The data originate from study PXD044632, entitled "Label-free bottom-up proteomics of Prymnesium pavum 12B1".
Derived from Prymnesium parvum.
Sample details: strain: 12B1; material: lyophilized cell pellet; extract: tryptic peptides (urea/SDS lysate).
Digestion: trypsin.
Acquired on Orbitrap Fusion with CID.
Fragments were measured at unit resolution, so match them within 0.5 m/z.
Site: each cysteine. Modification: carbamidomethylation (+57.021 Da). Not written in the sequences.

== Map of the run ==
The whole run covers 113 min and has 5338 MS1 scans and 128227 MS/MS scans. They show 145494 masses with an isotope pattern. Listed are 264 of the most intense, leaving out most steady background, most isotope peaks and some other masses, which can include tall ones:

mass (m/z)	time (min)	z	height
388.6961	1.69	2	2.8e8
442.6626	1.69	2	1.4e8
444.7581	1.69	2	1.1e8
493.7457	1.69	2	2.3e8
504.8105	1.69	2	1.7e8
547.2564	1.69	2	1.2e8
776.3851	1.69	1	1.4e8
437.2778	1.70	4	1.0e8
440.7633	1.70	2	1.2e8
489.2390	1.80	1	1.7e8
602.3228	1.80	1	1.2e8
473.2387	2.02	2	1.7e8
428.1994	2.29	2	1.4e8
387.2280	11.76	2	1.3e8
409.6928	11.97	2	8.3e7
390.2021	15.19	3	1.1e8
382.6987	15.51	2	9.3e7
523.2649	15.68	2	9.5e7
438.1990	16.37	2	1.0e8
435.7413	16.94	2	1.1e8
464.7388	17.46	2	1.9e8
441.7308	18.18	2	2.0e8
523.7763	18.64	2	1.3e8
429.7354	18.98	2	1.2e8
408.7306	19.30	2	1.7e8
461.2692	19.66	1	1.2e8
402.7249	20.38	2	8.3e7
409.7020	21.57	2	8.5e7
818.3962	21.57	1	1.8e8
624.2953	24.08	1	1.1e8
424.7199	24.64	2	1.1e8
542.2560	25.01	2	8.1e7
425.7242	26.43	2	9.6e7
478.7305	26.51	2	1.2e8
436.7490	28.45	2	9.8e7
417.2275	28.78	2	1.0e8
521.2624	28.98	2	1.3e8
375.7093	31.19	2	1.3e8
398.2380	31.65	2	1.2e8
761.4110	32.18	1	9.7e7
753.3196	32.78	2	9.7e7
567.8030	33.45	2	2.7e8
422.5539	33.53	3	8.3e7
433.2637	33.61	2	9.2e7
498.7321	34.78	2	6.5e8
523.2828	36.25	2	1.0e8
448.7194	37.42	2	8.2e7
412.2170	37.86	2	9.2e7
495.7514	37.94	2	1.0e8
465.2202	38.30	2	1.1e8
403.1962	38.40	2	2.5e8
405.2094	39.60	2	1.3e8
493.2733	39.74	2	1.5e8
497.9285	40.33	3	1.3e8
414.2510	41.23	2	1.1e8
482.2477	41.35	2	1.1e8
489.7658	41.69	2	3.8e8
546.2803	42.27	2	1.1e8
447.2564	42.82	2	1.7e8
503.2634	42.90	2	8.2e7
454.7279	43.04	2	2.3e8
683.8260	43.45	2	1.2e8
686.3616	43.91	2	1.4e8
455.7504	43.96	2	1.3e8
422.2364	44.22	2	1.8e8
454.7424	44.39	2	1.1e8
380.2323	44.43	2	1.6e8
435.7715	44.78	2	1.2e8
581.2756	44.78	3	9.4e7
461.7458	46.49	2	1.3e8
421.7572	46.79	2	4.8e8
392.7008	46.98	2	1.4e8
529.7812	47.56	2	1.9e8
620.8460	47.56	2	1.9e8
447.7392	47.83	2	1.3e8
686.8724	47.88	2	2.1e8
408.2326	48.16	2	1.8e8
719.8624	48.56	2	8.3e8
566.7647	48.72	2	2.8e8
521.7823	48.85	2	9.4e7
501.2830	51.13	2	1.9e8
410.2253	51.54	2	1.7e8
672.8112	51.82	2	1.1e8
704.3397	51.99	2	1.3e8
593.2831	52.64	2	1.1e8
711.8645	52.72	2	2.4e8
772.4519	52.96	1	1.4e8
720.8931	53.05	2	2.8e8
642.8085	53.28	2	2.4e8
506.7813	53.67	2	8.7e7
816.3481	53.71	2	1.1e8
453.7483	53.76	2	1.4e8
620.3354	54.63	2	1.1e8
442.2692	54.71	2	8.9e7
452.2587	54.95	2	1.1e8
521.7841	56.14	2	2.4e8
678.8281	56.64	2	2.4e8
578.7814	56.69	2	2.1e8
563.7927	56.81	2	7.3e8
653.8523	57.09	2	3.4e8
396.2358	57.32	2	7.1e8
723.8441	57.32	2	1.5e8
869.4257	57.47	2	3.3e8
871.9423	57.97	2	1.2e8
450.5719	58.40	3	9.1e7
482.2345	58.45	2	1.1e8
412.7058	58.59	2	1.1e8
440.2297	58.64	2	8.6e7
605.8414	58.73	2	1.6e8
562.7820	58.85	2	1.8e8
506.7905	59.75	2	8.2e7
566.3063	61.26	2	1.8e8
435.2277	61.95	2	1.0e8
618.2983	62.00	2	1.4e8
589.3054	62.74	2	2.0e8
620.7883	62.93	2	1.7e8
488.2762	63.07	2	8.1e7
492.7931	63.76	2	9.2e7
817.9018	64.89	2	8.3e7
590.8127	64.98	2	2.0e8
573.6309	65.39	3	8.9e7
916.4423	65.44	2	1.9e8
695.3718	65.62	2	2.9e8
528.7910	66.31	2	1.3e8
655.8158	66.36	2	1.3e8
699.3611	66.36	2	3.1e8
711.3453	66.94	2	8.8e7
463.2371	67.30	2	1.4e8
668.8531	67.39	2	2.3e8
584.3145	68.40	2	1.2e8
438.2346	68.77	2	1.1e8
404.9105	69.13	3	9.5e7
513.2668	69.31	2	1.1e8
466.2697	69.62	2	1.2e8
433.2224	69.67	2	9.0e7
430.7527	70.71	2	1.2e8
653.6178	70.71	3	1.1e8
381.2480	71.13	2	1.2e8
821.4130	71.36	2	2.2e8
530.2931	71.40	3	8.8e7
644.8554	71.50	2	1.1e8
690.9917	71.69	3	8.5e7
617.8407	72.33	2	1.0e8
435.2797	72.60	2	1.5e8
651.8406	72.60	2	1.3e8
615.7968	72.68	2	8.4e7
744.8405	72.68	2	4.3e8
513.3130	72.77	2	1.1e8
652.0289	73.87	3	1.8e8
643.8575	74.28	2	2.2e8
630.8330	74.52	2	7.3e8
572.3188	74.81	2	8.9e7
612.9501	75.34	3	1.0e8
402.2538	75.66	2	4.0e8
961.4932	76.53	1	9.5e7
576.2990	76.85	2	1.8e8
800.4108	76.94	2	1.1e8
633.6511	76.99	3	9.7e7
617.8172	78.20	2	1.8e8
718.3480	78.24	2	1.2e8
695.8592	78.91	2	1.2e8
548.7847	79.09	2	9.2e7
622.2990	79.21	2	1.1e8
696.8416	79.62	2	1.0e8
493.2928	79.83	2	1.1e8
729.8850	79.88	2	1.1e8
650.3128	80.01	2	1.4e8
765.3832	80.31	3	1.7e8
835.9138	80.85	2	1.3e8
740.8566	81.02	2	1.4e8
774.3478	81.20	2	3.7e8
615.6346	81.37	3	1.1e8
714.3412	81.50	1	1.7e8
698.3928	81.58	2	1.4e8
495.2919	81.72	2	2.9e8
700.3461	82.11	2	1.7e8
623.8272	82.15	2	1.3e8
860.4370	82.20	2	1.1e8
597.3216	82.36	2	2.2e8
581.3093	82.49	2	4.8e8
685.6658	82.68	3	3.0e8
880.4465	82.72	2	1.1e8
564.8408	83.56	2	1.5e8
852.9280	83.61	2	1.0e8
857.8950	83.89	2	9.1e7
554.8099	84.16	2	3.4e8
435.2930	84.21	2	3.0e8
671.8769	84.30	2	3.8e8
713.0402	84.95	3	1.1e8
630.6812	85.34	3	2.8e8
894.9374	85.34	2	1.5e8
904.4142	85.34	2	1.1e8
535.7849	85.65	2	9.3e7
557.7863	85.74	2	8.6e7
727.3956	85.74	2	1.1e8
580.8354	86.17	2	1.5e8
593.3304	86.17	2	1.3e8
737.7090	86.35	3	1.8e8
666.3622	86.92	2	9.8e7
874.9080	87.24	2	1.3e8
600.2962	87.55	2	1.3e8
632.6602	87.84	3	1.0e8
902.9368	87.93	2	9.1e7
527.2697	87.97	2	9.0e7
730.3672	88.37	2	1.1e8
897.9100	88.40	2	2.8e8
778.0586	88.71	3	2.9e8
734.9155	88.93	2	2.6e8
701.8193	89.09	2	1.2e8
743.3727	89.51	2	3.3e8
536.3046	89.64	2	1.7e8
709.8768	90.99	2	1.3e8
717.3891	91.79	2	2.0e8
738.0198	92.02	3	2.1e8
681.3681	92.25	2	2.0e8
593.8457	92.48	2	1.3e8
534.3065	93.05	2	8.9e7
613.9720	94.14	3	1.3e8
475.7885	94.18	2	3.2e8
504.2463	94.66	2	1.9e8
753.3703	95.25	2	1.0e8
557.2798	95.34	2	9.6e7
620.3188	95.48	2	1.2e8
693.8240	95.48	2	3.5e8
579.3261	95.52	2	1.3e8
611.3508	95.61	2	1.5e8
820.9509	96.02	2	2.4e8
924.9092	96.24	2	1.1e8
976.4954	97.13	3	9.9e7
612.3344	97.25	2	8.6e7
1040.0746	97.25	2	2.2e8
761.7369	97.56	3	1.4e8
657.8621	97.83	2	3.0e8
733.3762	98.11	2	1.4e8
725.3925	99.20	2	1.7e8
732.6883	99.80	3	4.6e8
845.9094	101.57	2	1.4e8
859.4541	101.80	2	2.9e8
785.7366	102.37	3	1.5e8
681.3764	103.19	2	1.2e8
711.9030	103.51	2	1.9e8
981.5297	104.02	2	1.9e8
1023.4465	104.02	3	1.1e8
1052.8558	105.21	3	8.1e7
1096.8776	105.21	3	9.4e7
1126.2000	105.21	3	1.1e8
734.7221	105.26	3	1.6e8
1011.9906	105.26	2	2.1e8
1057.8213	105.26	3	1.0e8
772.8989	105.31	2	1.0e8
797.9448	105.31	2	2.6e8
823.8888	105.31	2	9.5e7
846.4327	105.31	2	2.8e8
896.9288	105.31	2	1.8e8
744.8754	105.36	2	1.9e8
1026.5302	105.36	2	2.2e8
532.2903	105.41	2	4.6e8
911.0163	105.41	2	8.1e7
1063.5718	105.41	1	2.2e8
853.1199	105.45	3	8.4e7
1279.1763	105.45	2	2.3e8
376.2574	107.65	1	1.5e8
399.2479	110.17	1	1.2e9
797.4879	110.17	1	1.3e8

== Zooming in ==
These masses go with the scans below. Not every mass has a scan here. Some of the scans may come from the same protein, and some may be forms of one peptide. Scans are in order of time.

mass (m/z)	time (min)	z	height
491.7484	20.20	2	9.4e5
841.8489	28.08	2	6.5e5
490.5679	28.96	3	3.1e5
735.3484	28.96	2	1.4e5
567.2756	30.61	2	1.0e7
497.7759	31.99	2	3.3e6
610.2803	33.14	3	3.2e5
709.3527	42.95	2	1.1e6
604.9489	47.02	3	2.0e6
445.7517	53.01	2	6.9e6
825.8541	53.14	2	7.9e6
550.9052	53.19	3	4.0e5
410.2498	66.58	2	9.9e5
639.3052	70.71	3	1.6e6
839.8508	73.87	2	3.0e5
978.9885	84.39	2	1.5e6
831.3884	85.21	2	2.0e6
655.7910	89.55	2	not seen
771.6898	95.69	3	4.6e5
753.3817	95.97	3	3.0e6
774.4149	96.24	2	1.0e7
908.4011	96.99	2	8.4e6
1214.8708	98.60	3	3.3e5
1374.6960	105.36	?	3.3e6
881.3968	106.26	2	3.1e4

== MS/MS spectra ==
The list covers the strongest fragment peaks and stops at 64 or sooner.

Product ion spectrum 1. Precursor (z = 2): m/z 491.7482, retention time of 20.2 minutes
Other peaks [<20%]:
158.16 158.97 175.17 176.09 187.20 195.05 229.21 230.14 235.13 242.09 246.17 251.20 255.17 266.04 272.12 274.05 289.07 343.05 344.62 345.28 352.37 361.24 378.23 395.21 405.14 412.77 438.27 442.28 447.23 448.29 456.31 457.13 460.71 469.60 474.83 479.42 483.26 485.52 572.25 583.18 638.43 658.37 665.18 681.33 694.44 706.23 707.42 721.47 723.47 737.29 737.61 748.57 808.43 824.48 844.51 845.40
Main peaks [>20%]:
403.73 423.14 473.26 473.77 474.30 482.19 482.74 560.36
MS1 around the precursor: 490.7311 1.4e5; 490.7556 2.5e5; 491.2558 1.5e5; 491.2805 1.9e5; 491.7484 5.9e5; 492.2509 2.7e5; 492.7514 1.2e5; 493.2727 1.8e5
Sequence: ASTYSQVAR
How sure: 99%
Alternatives: none
Protein: Brix domain-containing protein (AB1Y20_020202, A0AB34JWQ9)
Peaks accounted for:
158.16	y1-NH3
175.17	y1
229.21	y2-NH3
242.09	b3-H2O
246.17	y2
345.28	y3
395.21	a4
403.73	y7-H2O 2+
405.14	b4-H2O
412.77	y7 2+
423.14	b4
456.31	y4-NH3 or y8 2+
473.26	y4
482.74	p-H2O 2+
560.36	y5
638.43	b6
723.47	y6
737.29	b7
808.43	b8
824.48	y7

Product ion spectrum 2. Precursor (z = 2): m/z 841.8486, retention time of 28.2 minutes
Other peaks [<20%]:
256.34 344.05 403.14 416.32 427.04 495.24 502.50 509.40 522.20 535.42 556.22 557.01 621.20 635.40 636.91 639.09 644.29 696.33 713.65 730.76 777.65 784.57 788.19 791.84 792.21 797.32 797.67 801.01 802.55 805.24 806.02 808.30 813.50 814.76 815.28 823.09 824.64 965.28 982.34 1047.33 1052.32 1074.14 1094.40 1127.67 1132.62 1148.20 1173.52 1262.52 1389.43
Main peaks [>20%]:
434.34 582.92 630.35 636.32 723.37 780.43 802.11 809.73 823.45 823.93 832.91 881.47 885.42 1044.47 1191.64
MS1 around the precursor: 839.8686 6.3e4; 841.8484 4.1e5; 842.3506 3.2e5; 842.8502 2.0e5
Sequence: GTDM[Oxidation]AM[Oxidation]YTGSTTGTTR
How sure: 99%
Alternatives: none
Protein: Uncharacterized protein (AB1Y20_020855, A0AB34JUR4)
Peaks accounted for:
256.34	b3-H2O
403.14	b4-H2O
416.32	y4-H2O
434.34	y4
535.42	y5
621.20	b6-H2O
636.32	y6
639.09	b6
723.37	y7
780.43	y8
802.11	b7
813.50	y15 2+
832.91	p-H2O 2+
881.47	y9
885.42	b8-H2O
1044.47	y10
1047.33	b10
1173.52	y11-H2O
1191.64	y11
1262.52	y12
1389.43	b14-H2O

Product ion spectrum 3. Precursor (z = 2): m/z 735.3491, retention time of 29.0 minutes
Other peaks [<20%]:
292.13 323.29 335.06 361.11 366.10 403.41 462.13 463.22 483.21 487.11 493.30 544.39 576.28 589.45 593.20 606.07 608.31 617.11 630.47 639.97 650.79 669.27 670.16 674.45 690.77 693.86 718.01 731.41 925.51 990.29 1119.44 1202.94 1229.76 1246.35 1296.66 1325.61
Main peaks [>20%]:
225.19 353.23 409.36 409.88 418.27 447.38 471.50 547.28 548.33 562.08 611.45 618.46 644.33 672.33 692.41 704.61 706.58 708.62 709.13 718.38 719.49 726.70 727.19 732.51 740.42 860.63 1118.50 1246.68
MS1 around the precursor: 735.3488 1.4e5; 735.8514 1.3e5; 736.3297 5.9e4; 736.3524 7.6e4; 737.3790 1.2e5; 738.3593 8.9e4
Sequence: SHQEQELAETAAR
How sure: 90%
Alternatives: none
Protein: Band 7 domain-containing protein (AB1Y20_013965, A0AB34IGV3)
Peaks accounted for:
225.19	b2
353.23	b3
418.27	y4
547.28	y5
593.20	b5-NH3
618.46	y6
726.70	p-H2O 2+
731.41	y7
860.63	y8

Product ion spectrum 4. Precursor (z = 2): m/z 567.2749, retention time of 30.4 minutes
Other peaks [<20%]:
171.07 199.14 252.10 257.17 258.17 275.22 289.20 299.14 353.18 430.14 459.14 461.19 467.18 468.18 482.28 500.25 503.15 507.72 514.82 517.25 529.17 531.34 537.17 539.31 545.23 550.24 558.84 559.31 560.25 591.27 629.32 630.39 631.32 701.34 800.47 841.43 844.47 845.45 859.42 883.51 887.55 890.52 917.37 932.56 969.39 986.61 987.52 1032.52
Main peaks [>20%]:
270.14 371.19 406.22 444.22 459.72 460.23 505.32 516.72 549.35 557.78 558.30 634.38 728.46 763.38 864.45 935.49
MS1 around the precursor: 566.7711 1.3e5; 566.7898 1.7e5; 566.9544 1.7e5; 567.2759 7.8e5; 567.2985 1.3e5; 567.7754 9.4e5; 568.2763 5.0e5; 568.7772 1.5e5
Sequence: TPATEEVMQK
How sure: 99%
Alternatives: none
Protein: Uncharacterized protein (AB1Y20_020855, A0AB34JUR4)
Peaks accounted for:
171.07	a2
199.14	b2
252.10	b3-H2O
257.17	y2-H2O
258.17	y2-NH3
270.14	b3
275.22	y2
353.18	b4-H2O
371.19	b4
406.22	y3
482.28	b5-H2O
500.25	b5
505.32	y4
516.72	y9 2+
558.30	p-H2O 2+
629.32	b6
634.38	y5
728.46	b7
763.38	y6
841.43	b8-H2O
859.42	b8
864.45	y7
917.37	y8-H2O
935.49	y8
969.39	b9-H2O
987.52	b9
1032.52	y9

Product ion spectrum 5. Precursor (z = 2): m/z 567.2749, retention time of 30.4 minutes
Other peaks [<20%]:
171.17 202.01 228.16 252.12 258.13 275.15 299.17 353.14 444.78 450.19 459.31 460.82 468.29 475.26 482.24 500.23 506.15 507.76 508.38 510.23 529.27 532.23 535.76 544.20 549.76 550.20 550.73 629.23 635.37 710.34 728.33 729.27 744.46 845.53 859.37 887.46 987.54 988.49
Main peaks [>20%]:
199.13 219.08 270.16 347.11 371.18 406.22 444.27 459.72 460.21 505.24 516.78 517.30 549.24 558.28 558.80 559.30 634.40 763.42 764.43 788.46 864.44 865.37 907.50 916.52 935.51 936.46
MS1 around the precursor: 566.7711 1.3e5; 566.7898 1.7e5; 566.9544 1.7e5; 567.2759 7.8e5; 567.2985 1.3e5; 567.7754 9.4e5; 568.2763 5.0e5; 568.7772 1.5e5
The same precursor as scan 4 and at about the same time. Recurring here: that scan's y2, y3, y4, y5, y6, y7, y8 and y9 2+.
Sequence: TPATEEVMQK
How sure: 99%
Alternatives: none
Protein: Uncharacterized protein (AB1Y20_020855, A0AB34JUR4)
Peaks accounted for:
171.17	a2
199.13	b2
252.12	b3-H2O
258.13	y2-NH3
270.16	b3
275.15	y2
353.14	b4-H2O
371.18	b4
406.22	y3
468.29	y8 2+
482.24	b5-H2O
500.23	b5
505.24	y4
506.15	y4 isotope
516.78	y9 2+
558.28	p-H2O 2+
629.23	b6
634.40	y5
635.37	y5 isotope
710.34	b7-H2O
728.33	b7
729.27	b7 isotope
763.42	y6
764.43	y6 isotope
859.37	b8
864.44	y7
865.37	y7 isotope
935.51	y8
936.46	y8 isotope
987.54	b9

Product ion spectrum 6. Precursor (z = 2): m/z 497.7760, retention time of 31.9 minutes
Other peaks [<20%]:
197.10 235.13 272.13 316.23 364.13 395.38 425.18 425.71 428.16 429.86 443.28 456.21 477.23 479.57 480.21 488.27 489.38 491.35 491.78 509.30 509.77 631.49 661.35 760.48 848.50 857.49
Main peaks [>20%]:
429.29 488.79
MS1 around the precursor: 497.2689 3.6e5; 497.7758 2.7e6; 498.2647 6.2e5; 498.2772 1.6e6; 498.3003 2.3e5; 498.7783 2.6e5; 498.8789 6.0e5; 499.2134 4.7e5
Sequence: HPVALLGCK
How sure: 99%
Alternatives: none
Protein: Uncharacterized protein (AB1Y20_020855, A0AB34JUR4)
Peaks accounted for:
235.13	b2
316.23	b3-H2O
364.13	y3
429.29	y8 2+
488.79	p-H2O 2+
661.35	y6
760.48	y7
848.50	b8
857.49	y8

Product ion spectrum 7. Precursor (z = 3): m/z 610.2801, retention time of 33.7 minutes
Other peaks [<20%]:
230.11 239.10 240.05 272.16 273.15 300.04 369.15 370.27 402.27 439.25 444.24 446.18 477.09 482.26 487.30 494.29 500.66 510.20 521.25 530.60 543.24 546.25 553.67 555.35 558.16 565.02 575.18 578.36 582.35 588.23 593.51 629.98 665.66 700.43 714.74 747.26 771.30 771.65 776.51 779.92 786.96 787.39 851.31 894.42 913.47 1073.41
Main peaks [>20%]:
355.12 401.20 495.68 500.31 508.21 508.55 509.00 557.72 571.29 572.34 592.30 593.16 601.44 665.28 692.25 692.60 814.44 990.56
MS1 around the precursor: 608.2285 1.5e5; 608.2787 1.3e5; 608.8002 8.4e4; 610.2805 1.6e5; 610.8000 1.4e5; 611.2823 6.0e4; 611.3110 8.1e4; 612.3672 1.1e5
Sequence: KQPESDEPM[Oxidation]AEAVEPR
How sure: 99%
Alternatives: none
Protein: Uncharacterized protein (AB1Y20_020855, A0AB34JUR4)
Peaks accounted for:
239.10	b2-H2O
272.16	y2
401.20	y3
482.26	y4-H2O
500.31	y4
508.55	y9 2+
571.29	y5
629.98	b11 2+
700.43	y6
714.74	b13 2+
771.30	y7
786.96	y14 2+
814.44	b7

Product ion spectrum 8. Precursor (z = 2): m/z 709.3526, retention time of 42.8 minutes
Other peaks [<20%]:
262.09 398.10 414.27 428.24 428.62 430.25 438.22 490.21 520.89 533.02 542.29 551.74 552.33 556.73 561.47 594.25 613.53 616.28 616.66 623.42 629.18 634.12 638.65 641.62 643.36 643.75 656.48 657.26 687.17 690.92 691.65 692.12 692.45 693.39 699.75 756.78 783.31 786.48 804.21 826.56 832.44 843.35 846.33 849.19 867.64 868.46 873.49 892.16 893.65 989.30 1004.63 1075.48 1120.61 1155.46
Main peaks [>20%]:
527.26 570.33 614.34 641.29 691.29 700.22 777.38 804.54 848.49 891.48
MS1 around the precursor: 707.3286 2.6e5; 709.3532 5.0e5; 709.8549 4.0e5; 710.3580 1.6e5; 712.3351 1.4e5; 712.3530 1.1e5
Sequence: AAAEAGVAYSPPASR
How sure: 99%
Alternatives: none
Protein: cysteine-S-conjugate beta-lyase (AB1Y20_003963, A0AB34J873)
Peaks accounted for:
262.09	y2
414.27	b5
430.25	y4
527.26	y5
552.33	b7-H2O
570.33	b7
614.34	y6
623.42	b8-H2O
641.29	b8
700.22	p-H2O 2+
777.38	y7
786.48	b9-H2O
804.54	b9
848.49	y8
873.49	b10-H2O
891.48	b10
1004.63	y10
1075.48	y11

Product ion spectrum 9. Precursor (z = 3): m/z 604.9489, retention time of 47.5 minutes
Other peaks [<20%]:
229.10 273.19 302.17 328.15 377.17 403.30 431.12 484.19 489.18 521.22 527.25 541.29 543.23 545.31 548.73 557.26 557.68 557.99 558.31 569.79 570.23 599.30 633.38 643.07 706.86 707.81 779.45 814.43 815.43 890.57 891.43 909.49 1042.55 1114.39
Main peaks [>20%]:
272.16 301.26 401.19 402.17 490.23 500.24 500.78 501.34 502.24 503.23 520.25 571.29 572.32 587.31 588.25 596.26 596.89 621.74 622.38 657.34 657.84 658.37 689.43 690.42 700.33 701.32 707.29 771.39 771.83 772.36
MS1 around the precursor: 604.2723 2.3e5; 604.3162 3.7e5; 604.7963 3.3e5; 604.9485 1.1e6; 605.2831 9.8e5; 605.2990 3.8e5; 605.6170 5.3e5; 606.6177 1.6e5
Against scan 7, the neutral mass is about 15.99 Da lighter. Recurring here: that scan's b7, y2, y3, y4, y5, y6 and y7. Shifted by that mass, divided by the ion's charge: scan 7's b11 2+ to 621.74.
Sequence: KQPESDEPMAEAVEPR
How sure: 99%
Alternatives: none
Protein: Uncharacterized protein (AB1Y20_020855, A0AB34JUR4)
Peaks accounted for:
229.10	a2
272.16	y2
401.19	y3
500.24	y4
557.26	b10 2+
570.23	b5
571.29	y5
572.32	y5 isotope
621.74	b11 2+
622.38	y11 2+
657.34	b12 2+
700.33	y6
701.32	y6 isotope
707.29	b13 2+
771.39	y7
771.83	b14 2+
814.43	b7
815.43	b7 isotope
1042.55	b9

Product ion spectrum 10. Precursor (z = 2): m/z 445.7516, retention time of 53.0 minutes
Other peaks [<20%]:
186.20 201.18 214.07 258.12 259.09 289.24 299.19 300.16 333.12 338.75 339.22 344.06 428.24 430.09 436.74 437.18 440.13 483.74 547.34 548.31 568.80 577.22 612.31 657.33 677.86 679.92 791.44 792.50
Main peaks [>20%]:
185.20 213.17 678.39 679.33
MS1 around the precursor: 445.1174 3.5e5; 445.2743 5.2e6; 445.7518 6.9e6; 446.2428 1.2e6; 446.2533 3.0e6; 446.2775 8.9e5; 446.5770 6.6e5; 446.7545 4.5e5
Sequence: VIMTDALK
How sure: 35%
Alternatives: none
Protein: Uncharacterized protein (AB1Y20_020855, A0AB34JUR4), if the peptide is right
Peaks accounted for:
185.20	a2
213.17	b2
436.74	p-H2O 2+
547.34	y5
548.31	y5 isotope
678.39	y6
679.33	y6 isotope
791.44	y7
792.50	y7 isotope

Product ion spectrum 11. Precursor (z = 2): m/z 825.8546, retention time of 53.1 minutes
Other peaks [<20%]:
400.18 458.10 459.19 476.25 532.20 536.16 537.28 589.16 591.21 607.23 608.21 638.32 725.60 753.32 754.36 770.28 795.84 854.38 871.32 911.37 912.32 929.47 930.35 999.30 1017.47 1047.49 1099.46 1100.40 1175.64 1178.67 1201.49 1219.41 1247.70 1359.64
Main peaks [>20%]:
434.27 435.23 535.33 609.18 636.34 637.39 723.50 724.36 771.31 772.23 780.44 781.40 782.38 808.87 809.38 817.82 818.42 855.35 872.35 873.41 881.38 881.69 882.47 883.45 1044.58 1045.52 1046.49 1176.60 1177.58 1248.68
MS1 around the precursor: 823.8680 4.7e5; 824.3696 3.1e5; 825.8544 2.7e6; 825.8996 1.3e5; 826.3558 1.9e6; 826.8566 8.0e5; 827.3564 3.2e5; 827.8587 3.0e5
Against scan 2, the neutral mass is about 31.99 Da lighter. Recurring here: scan 2's y4, y5, y6, y7, y8, y9 and y10. Shifted by that mass: scan 2's b6 to 607.23, b7 to 770.28.
Sequence: GTDMAMYTGSTTGTTR
How sure: 99%
Alternatives: none
Protein: Uncharacterized protein (AB1Y20_020855, A0AB34JUR4)
Peaks accounted for:
434.27	y4
476.25	b5
535.33	y5
536.16	y5 isotope
607.23	b6
636.34	y6
723.50	y7
770.28	b7
780.44	y8
871.32	b8
881.38	y9
1044.58	y10
1175.64	y11
1359.64	y13-H2O

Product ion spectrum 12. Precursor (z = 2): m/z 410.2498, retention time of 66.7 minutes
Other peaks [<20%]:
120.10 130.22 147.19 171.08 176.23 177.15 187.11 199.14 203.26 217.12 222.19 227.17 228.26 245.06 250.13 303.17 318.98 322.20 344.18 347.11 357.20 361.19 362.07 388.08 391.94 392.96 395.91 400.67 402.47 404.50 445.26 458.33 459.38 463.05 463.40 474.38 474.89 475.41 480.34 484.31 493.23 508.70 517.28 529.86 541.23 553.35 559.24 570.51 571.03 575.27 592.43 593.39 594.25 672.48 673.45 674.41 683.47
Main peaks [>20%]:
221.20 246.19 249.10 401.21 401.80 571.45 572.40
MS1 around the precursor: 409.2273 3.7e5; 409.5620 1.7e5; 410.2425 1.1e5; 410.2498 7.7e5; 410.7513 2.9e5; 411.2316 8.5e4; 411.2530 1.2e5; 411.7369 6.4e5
Sequence: FTLTPIK
How sure: 90%
Alternatives: none
Protein: Brix domain-containing protein (AB1Y20_020202, A0AB34JWQ9)
Peaks accounted for:
147.19	y1
221.20	a2
249.10	b2
344.18	b3-H2O
357.20	y3
401.21	p-H2O 2+
445.26	b4-H2O
458.33	y4
463.40	b4
571.45	y5
572.40	y5 isotope
672.48	y6
673.45	b6
674.41	b6 isotope

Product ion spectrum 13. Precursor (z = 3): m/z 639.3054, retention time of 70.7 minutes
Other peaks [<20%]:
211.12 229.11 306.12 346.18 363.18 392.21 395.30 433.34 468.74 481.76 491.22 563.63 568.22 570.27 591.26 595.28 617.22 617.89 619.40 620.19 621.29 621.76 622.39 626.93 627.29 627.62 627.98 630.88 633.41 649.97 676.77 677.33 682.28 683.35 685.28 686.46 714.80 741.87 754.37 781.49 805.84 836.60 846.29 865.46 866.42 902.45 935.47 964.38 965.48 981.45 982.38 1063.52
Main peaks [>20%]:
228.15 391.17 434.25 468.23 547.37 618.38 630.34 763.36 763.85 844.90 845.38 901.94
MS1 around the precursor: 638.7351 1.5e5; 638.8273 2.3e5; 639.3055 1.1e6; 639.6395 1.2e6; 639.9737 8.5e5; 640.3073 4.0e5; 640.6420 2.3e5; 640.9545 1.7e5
Sequence: INYPGHPSDPGYALQMR
How sure: 99%
Alternatives: none
Protein: cysteine-S-conjugate beta-lyase (AB1Y20_003963, A0AB34J873)
Peaks accounted for:
211.12	b2-NH3
228.15	b2
306.12	y2
363.18	a3
391.17	b3
392.21	b3 isotope
434.25	y3
468.23	y8 2+
491.22	b9 2+
547.37	y4
568.22	b11 2+
617.89	y11 2+
618.38	y5
619.40	y5 isotope
649.97	b12 2+
682.28	b6
683.35	b6 isotope
685.28	b13 2+
714.80	y13 2+
741.87	b14 2+
763.85	y14 2+
781.49	y6
844.90	y15 2+
901.94	y16 2+
935.47	y8
964.38	b9-NH3
981.45	b9
982.38	b9 isotope

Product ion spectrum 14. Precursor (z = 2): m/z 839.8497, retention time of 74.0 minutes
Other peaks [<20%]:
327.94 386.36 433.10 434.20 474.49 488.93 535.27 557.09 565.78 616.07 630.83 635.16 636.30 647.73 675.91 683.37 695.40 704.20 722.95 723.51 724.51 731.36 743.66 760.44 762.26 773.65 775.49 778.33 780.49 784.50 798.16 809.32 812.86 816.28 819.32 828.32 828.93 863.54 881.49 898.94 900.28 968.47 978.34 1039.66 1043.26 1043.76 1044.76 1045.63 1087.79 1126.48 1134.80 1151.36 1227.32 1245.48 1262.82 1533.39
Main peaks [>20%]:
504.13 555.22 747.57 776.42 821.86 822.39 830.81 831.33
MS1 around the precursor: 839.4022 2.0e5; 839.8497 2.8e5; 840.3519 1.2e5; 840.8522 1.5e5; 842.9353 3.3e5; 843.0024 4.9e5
Against scan 11, the neutral mass is about 27.99 Da heavier. Recurring here: scan 11's y4, y5, y6, y7, y8 and y9. Moved by the same mass: scan 11's b5 to 504.13, b6 to 635.16, b7 to 798.16.
Sequence: [Formyl]-GTDMAMYTGSTTGTTR
How sure: 90%
Alternatives: none
Protein: Uncharacterized protein (AB1Y20_020855, A0AB34JUR4)
Peaks accounted for:
433.10	b4
434.20	y4
504.13	b5
535.27	y5
635.16	b6
636.30	y6
723.51	y7
780.49	y8
798.16	b7
830.81	p-H2O 2+
881.49	y9
1043.26	b10
1126.48	b11-H2O
1245.48	b12

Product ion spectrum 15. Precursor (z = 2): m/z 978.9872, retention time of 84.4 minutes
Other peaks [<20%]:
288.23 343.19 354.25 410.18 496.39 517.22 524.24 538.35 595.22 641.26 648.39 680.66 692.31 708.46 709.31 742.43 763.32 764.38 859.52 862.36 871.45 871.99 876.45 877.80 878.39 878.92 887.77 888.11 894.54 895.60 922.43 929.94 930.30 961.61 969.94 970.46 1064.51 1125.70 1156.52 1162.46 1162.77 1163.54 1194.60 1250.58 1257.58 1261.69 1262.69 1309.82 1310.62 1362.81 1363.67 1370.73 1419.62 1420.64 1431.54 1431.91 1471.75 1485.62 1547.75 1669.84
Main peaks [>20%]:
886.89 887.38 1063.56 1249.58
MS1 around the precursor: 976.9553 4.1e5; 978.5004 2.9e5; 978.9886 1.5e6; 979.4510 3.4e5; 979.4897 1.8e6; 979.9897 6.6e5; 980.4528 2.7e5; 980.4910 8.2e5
Sequence: IAPQQGISVSNVDMNDLR
How sure: 99%
Alternatives: none
Protein: cysteine-S-conjugate beta-lyase (AB1Y20_003963, A0AB34J873)
Peaks accounted for:
288.23	y2
410.18	b4
517.22	y4
538.35	b5
595.22	b6
648.39	y5
708.46	b7
709.31	b7 isotope
763.32	y6
764.38	y6 isotope
862.36	y7
876.45	b9-H2O
886.89	y16 2+
894.54	b9
895.60	b9 isotope
922.43	y17 2+
1063.56	y9
1064.51	y9 isotope
1162.46	y10
1194.60	b12
1249.58	y11
1250.58	y11 isotope
1309.82	b13
1310.62	b13 isotope
1362.81	y12
1363.67	y12 isotope
1419.62	y13
1420.64	y13 isotope
1547.75	y14
1669.84	b16

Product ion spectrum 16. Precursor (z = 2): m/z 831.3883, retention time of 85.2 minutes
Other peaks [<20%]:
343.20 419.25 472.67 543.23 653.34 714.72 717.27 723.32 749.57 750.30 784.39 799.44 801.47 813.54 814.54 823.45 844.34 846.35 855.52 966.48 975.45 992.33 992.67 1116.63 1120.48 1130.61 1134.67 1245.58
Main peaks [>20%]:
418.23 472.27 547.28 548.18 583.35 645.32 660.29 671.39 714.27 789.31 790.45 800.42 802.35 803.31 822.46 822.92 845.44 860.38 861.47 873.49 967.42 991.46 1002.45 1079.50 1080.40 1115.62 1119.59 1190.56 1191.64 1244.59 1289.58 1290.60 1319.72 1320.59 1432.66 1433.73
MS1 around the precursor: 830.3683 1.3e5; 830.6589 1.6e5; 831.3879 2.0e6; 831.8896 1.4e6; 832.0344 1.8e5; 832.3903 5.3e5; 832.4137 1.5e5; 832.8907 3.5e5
Sequence: TQLEAQMAELEGADR
How sure: 99%
Alternatives: none
Protein: cysteine-S-conjugate beta-lyase (AB1Y20_003963, A0AB34J873)
Peaks accounted for:
343.20	b3
418.23	y4
419.25	y4 isotope
472.27	b4
543.23	b5
547.28	y5
548.18	y5 isotope
653.34	b6-H2O
660.29	y6 or y12 2+
671.39	b6
784.39	b7-H2O
789.31	y7
790.45	y7 isotope
802.35	b7
803.31	b7 isotope
822.46	p-H2O 2+
860.38	y8
861.47	y8 isotope
873.49	b8
991.46	y9
992.33	y9 isotope
1002.45	b9
1115.62	b10
1116.63	b10 isotope
1119.59	y10
1120.48	y10 isotope
1190.56	y11
1191.64	y11 isotope
1244.59	b11
1245.58	b11 isotope
1319.72	y12
1320.59	y12 isotope
1432.66	y13
1433.73	y13 isotope

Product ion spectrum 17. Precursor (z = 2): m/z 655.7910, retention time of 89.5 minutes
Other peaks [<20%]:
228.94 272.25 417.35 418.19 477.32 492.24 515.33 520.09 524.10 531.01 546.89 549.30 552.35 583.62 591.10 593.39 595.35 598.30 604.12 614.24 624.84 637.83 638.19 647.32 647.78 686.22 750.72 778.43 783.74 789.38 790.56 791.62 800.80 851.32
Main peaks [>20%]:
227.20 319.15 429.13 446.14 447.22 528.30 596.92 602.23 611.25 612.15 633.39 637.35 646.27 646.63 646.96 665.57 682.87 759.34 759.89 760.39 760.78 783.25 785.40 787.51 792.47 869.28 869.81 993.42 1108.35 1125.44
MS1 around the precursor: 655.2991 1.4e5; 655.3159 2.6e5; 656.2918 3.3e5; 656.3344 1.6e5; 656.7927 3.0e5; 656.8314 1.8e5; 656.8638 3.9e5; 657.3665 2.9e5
Sequence: unidentified

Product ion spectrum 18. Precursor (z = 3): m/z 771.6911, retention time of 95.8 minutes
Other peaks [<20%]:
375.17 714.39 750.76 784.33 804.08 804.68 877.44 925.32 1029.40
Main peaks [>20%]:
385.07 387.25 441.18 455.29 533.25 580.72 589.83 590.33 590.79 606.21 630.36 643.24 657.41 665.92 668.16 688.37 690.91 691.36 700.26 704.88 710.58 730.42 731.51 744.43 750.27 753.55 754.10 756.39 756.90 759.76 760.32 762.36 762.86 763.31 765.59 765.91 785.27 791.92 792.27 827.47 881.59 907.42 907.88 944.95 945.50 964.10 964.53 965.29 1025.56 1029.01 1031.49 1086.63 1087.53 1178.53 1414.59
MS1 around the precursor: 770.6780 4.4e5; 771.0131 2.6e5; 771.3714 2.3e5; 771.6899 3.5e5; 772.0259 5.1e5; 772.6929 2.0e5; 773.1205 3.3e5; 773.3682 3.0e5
Sequence: QQENCAAMAEWLHSNPLVSK
How sure: 99%
Alternatives: none
Protein: cysteine-S-conjugate beta-lyase (AB1Y20_003963, A0AB34J873)
Peaks accounted for:
643.24	b5-NH3 or y17 3+
657.41	y6
690.91	y12 2+
744.43	y7
756.39	y13 2+
765.91	p-H2O 3+
784.33	b7-H2O
785.27	b13 2+ or b7-NH3
791.92	y14 2+
827.47	y15 2+
881.59	y8
907.88	y16 2+
964.53	y17 2+
1029.01	y18 2+
1031.49	b18-H2O 2+
1414.59	b12-H2O

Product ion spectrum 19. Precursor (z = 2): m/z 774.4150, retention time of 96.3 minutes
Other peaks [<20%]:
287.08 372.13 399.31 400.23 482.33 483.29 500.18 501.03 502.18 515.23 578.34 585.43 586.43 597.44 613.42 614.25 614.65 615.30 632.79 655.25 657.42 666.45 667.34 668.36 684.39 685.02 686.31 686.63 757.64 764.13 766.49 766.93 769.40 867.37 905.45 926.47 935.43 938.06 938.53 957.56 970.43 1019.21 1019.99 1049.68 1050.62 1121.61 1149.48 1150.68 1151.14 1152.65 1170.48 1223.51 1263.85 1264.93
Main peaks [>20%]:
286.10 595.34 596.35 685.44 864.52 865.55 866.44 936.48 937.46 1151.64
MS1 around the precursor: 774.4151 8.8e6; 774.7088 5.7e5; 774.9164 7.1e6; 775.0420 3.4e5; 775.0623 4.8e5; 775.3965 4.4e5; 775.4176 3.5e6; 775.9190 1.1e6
Sequence: DGIITIAPLNTYEK
How sure: 90%
Alternatives: none
Protein: Uncharacterized protein (AB1Y20_020855, A0AB34JUR4)
Peaks accounted for:
286.10	b3
399.31	b4
482.33	b5-H2O
500.18	b5
585.43	a6
595.34	b6-H2O
613.42	b6
666.45	b7-H2O
684.39	b7
864.52	y7
935.43	y8
1149.48	y10

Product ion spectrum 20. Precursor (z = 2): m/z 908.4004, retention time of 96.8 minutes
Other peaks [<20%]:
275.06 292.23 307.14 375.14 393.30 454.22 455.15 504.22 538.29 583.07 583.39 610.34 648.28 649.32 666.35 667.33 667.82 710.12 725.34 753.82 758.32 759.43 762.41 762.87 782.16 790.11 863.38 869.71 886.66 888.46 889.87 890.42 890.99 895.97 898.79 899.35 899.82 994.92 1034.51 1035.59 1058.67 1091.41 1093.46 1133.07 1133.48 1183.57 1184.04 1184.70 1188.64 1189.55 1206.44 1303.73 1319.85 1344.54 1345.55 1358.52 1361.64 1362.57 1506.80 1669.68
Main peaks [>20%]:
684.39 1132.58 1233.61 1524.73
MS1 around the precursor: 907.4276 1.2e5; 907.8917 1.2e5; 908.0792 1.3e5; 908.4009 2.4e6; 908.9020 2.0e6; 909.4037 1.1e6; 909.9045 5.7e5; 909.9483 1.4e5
Sequence: YQYQTPFYDGVFCK
How sure: 99%
Alternatives: none
Protein: Uncharacterized protein (AB1Y20_020855, A0AB34JUR4)
Peaks accounted for:
275.06	b2-NH3
292.23	b2
307.14	y2
454.22	y3
583.39	b4
610.34	y5
666.35	b5-H2O
684.39	b5
725.34	y6
762.87	y12 2+
888.46	y7
899.35	p-H2O 2+
1035.59	y8
1091.41	b8
1132.58	y9
1188.64	b9-H2O
1206.44	b9
1233.61	y10
1344.54	b11-H2O or y11-NH3
1361.64	y11
1506.80	y12-H2O
1524.73	y12
1669.68	b13

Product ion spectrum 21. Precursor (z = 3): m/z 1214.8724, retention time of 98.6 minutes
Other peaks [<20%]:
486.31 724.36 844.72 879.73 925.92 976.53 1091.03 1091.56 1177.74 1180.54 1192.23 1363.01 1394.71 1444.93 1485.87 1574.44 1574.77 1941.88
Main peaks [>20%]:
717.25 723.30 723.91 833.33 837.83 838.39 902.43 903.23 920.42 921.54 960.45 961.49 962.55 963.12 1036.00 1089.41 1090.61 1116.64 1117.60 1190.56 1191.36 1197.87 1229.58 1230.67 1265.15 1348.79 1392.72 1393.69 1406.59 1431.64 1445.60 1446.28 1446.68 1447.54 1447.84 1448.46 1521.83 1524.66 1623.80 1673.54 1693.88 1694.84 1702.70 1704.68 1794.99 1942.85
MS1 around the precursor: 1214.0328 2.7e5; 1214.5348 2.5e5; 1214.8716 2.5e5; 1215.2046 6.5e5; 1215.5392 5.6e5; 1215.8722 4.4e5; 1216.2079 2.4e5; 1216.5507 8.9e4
Sequence: GAGDPYNASSPVLYQTATFEQPSATEGGEYDYTR
How sure: 90%
Alternatives: none
Protein: cysteine-S-conjugate beta-lyase (AB1Y20_003963, A0AB34J873)
Peaks accounted for:
717.25	y5
723.30	y13 2+
833.33	b9
902.43	b10-H2O
920.42	b10
960.45	y8
1089.41	y9
1090.61	b21-H2O 2+
1116.64	b12
1190.56	y10
1229.58	b13
1348.79	y12
1392.72	b14
1445.60	y13
1702.70	y15

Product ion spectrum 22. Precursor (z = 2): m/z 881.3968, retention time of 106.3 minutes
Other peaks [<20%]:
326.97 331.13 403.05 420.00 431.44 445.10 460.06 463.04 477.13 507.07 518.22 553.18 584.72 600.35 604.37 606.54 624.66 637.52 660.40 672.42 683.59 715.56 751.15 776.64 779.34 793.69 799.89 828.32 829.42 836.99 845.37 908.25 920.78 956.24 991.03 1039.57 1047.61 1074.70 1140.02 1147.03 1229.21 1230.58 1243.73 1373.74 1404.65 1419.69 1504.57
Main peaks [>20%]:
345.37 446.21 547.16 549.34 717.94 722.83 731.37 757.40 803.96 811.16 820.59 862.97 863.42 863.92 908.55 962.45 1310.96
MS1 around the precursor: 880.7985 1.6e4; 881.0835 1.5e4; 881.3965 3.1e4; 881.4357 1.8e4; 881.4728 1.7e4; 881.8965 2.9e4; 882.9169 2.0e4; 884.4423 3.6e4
Sequence: no confident match

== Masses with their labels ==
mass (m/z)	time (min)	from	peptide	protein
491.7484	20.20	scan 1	ASTYSQVAR	Brix domain-containing protein (A0AB34JWQ9)
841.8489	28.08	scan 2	GTDM[Oxidation]AM[Oxidation]YTGSTTGTTR	Uncharacterized protein (A0AB34JUR4)
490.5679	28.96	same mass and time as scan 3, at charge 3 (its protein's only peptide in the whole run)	SHQEQELAETAAR	Band 7 domain-containing protein (A0AB34IGV3) (rests on one peptide)
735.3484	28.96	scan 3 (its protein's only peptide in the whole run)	SHQEQELAETAAR	Band 7 domain-containing protein (A0AB34IGV3) (rests on one peptide)
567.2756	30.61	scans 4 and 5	TPATEEVMQK	Uncharacterized protein (A0AB34JUR4)
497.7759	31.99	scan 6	HPVALLGCK	Uncharacterized protein (A0AB34JUR4)
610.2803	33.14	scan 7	KQPESDEPM[Oxidation]AEAVEPR	Uncharacterized protein (A0AB34JUR4)
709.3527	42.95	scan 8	AAAEAGVAYSPPASR	cysteine-S-conjugate beta-lyase (A0AB34J873)
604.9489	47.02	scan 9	KQPESDEPMAEAVEPR	Uncharacterized protein (A0AB34JUR4)
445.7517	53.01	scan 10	VIMTDALK (only a guess)	Uncharacterized protein (A0AB34JUR4), if the peptide is right
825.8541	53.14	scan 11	GTDMAMYTGSTTGTTR	Uncharacterized protein (A0AB34JUR4)
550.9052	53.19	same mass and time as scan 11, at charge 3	GTDMAMYTGSTTGTTR	Uncharacterized protein (A0AB34JUR4)
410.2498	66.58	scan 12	FTLTPIK	Brix domain-containing protein (A0AB34JWQ9)
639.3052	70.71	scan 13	INYPGHPSDPGYALQMR	cysteine-S-conjugate beta-lyase (A0AB34J873)
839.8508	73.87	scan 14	[Formyl]-GTDMAMYTGSTTGTTR	Uncharacterized protein (A0AB34JUR4)
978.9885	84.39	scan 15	IAPQQGISVSNVDMNDLR	cysteine-S-conjugate beta-lyase (A0AB34J873)
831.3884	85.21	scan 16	TQLEAQMAELEGADR	cysteine-S-conjugate beta-lyase (A0AB34J873)
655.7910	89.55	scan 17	not assigned	-
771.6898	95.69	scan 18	QQENCAAMAEWLHSNPLVSK	cysteine-S-conjugate beta-lyase (A0AB34J873)
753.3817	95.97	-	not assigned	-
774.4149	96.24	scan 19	DGIITIAPLNTYEK	Uncharacterized protein (A0AB34JUR4)
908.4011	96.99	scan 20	YQYQTPFYDGVFCK	Uncharacterized protein (A0AB34JUR4)
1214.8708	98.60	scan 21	GAGDPYNASSPVLYQTATFEQPSATEGGEYDYTR	cysteine-S-conjugate beta-lyase (A0AB34J873)
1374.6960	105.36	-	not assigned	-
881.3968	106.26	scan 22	not assigned	-

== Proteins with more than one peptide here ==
- Scans 1 and 12: 2 peptides of Brix domain-containing protein (AB1Y20_020202, A0AB34JWQ9). These scans cover residues 28-36 and 226-232 of its 302 residues.
- Scans 2, 4, 5, 6, 7, 9, 11, 14, 19 and 20: 6 peptides of Uncharacterized protein (AB1Y20_020855, A0AB34JUR4). These scans cover residues 5-30, 154-162, 473-500 and 534-549 of its 616 residues. Scan 10 may belong here too.
- Scans 8, 13, 15, 16, 18 and 21: 6 peptides of cysteine-S-conjugate beta-lyase (AB1Y20_003963, A0AB34J873). These scans cover residues 55-88, 95-109, 150-167, 294-330 and 421-435 of its 437 residues.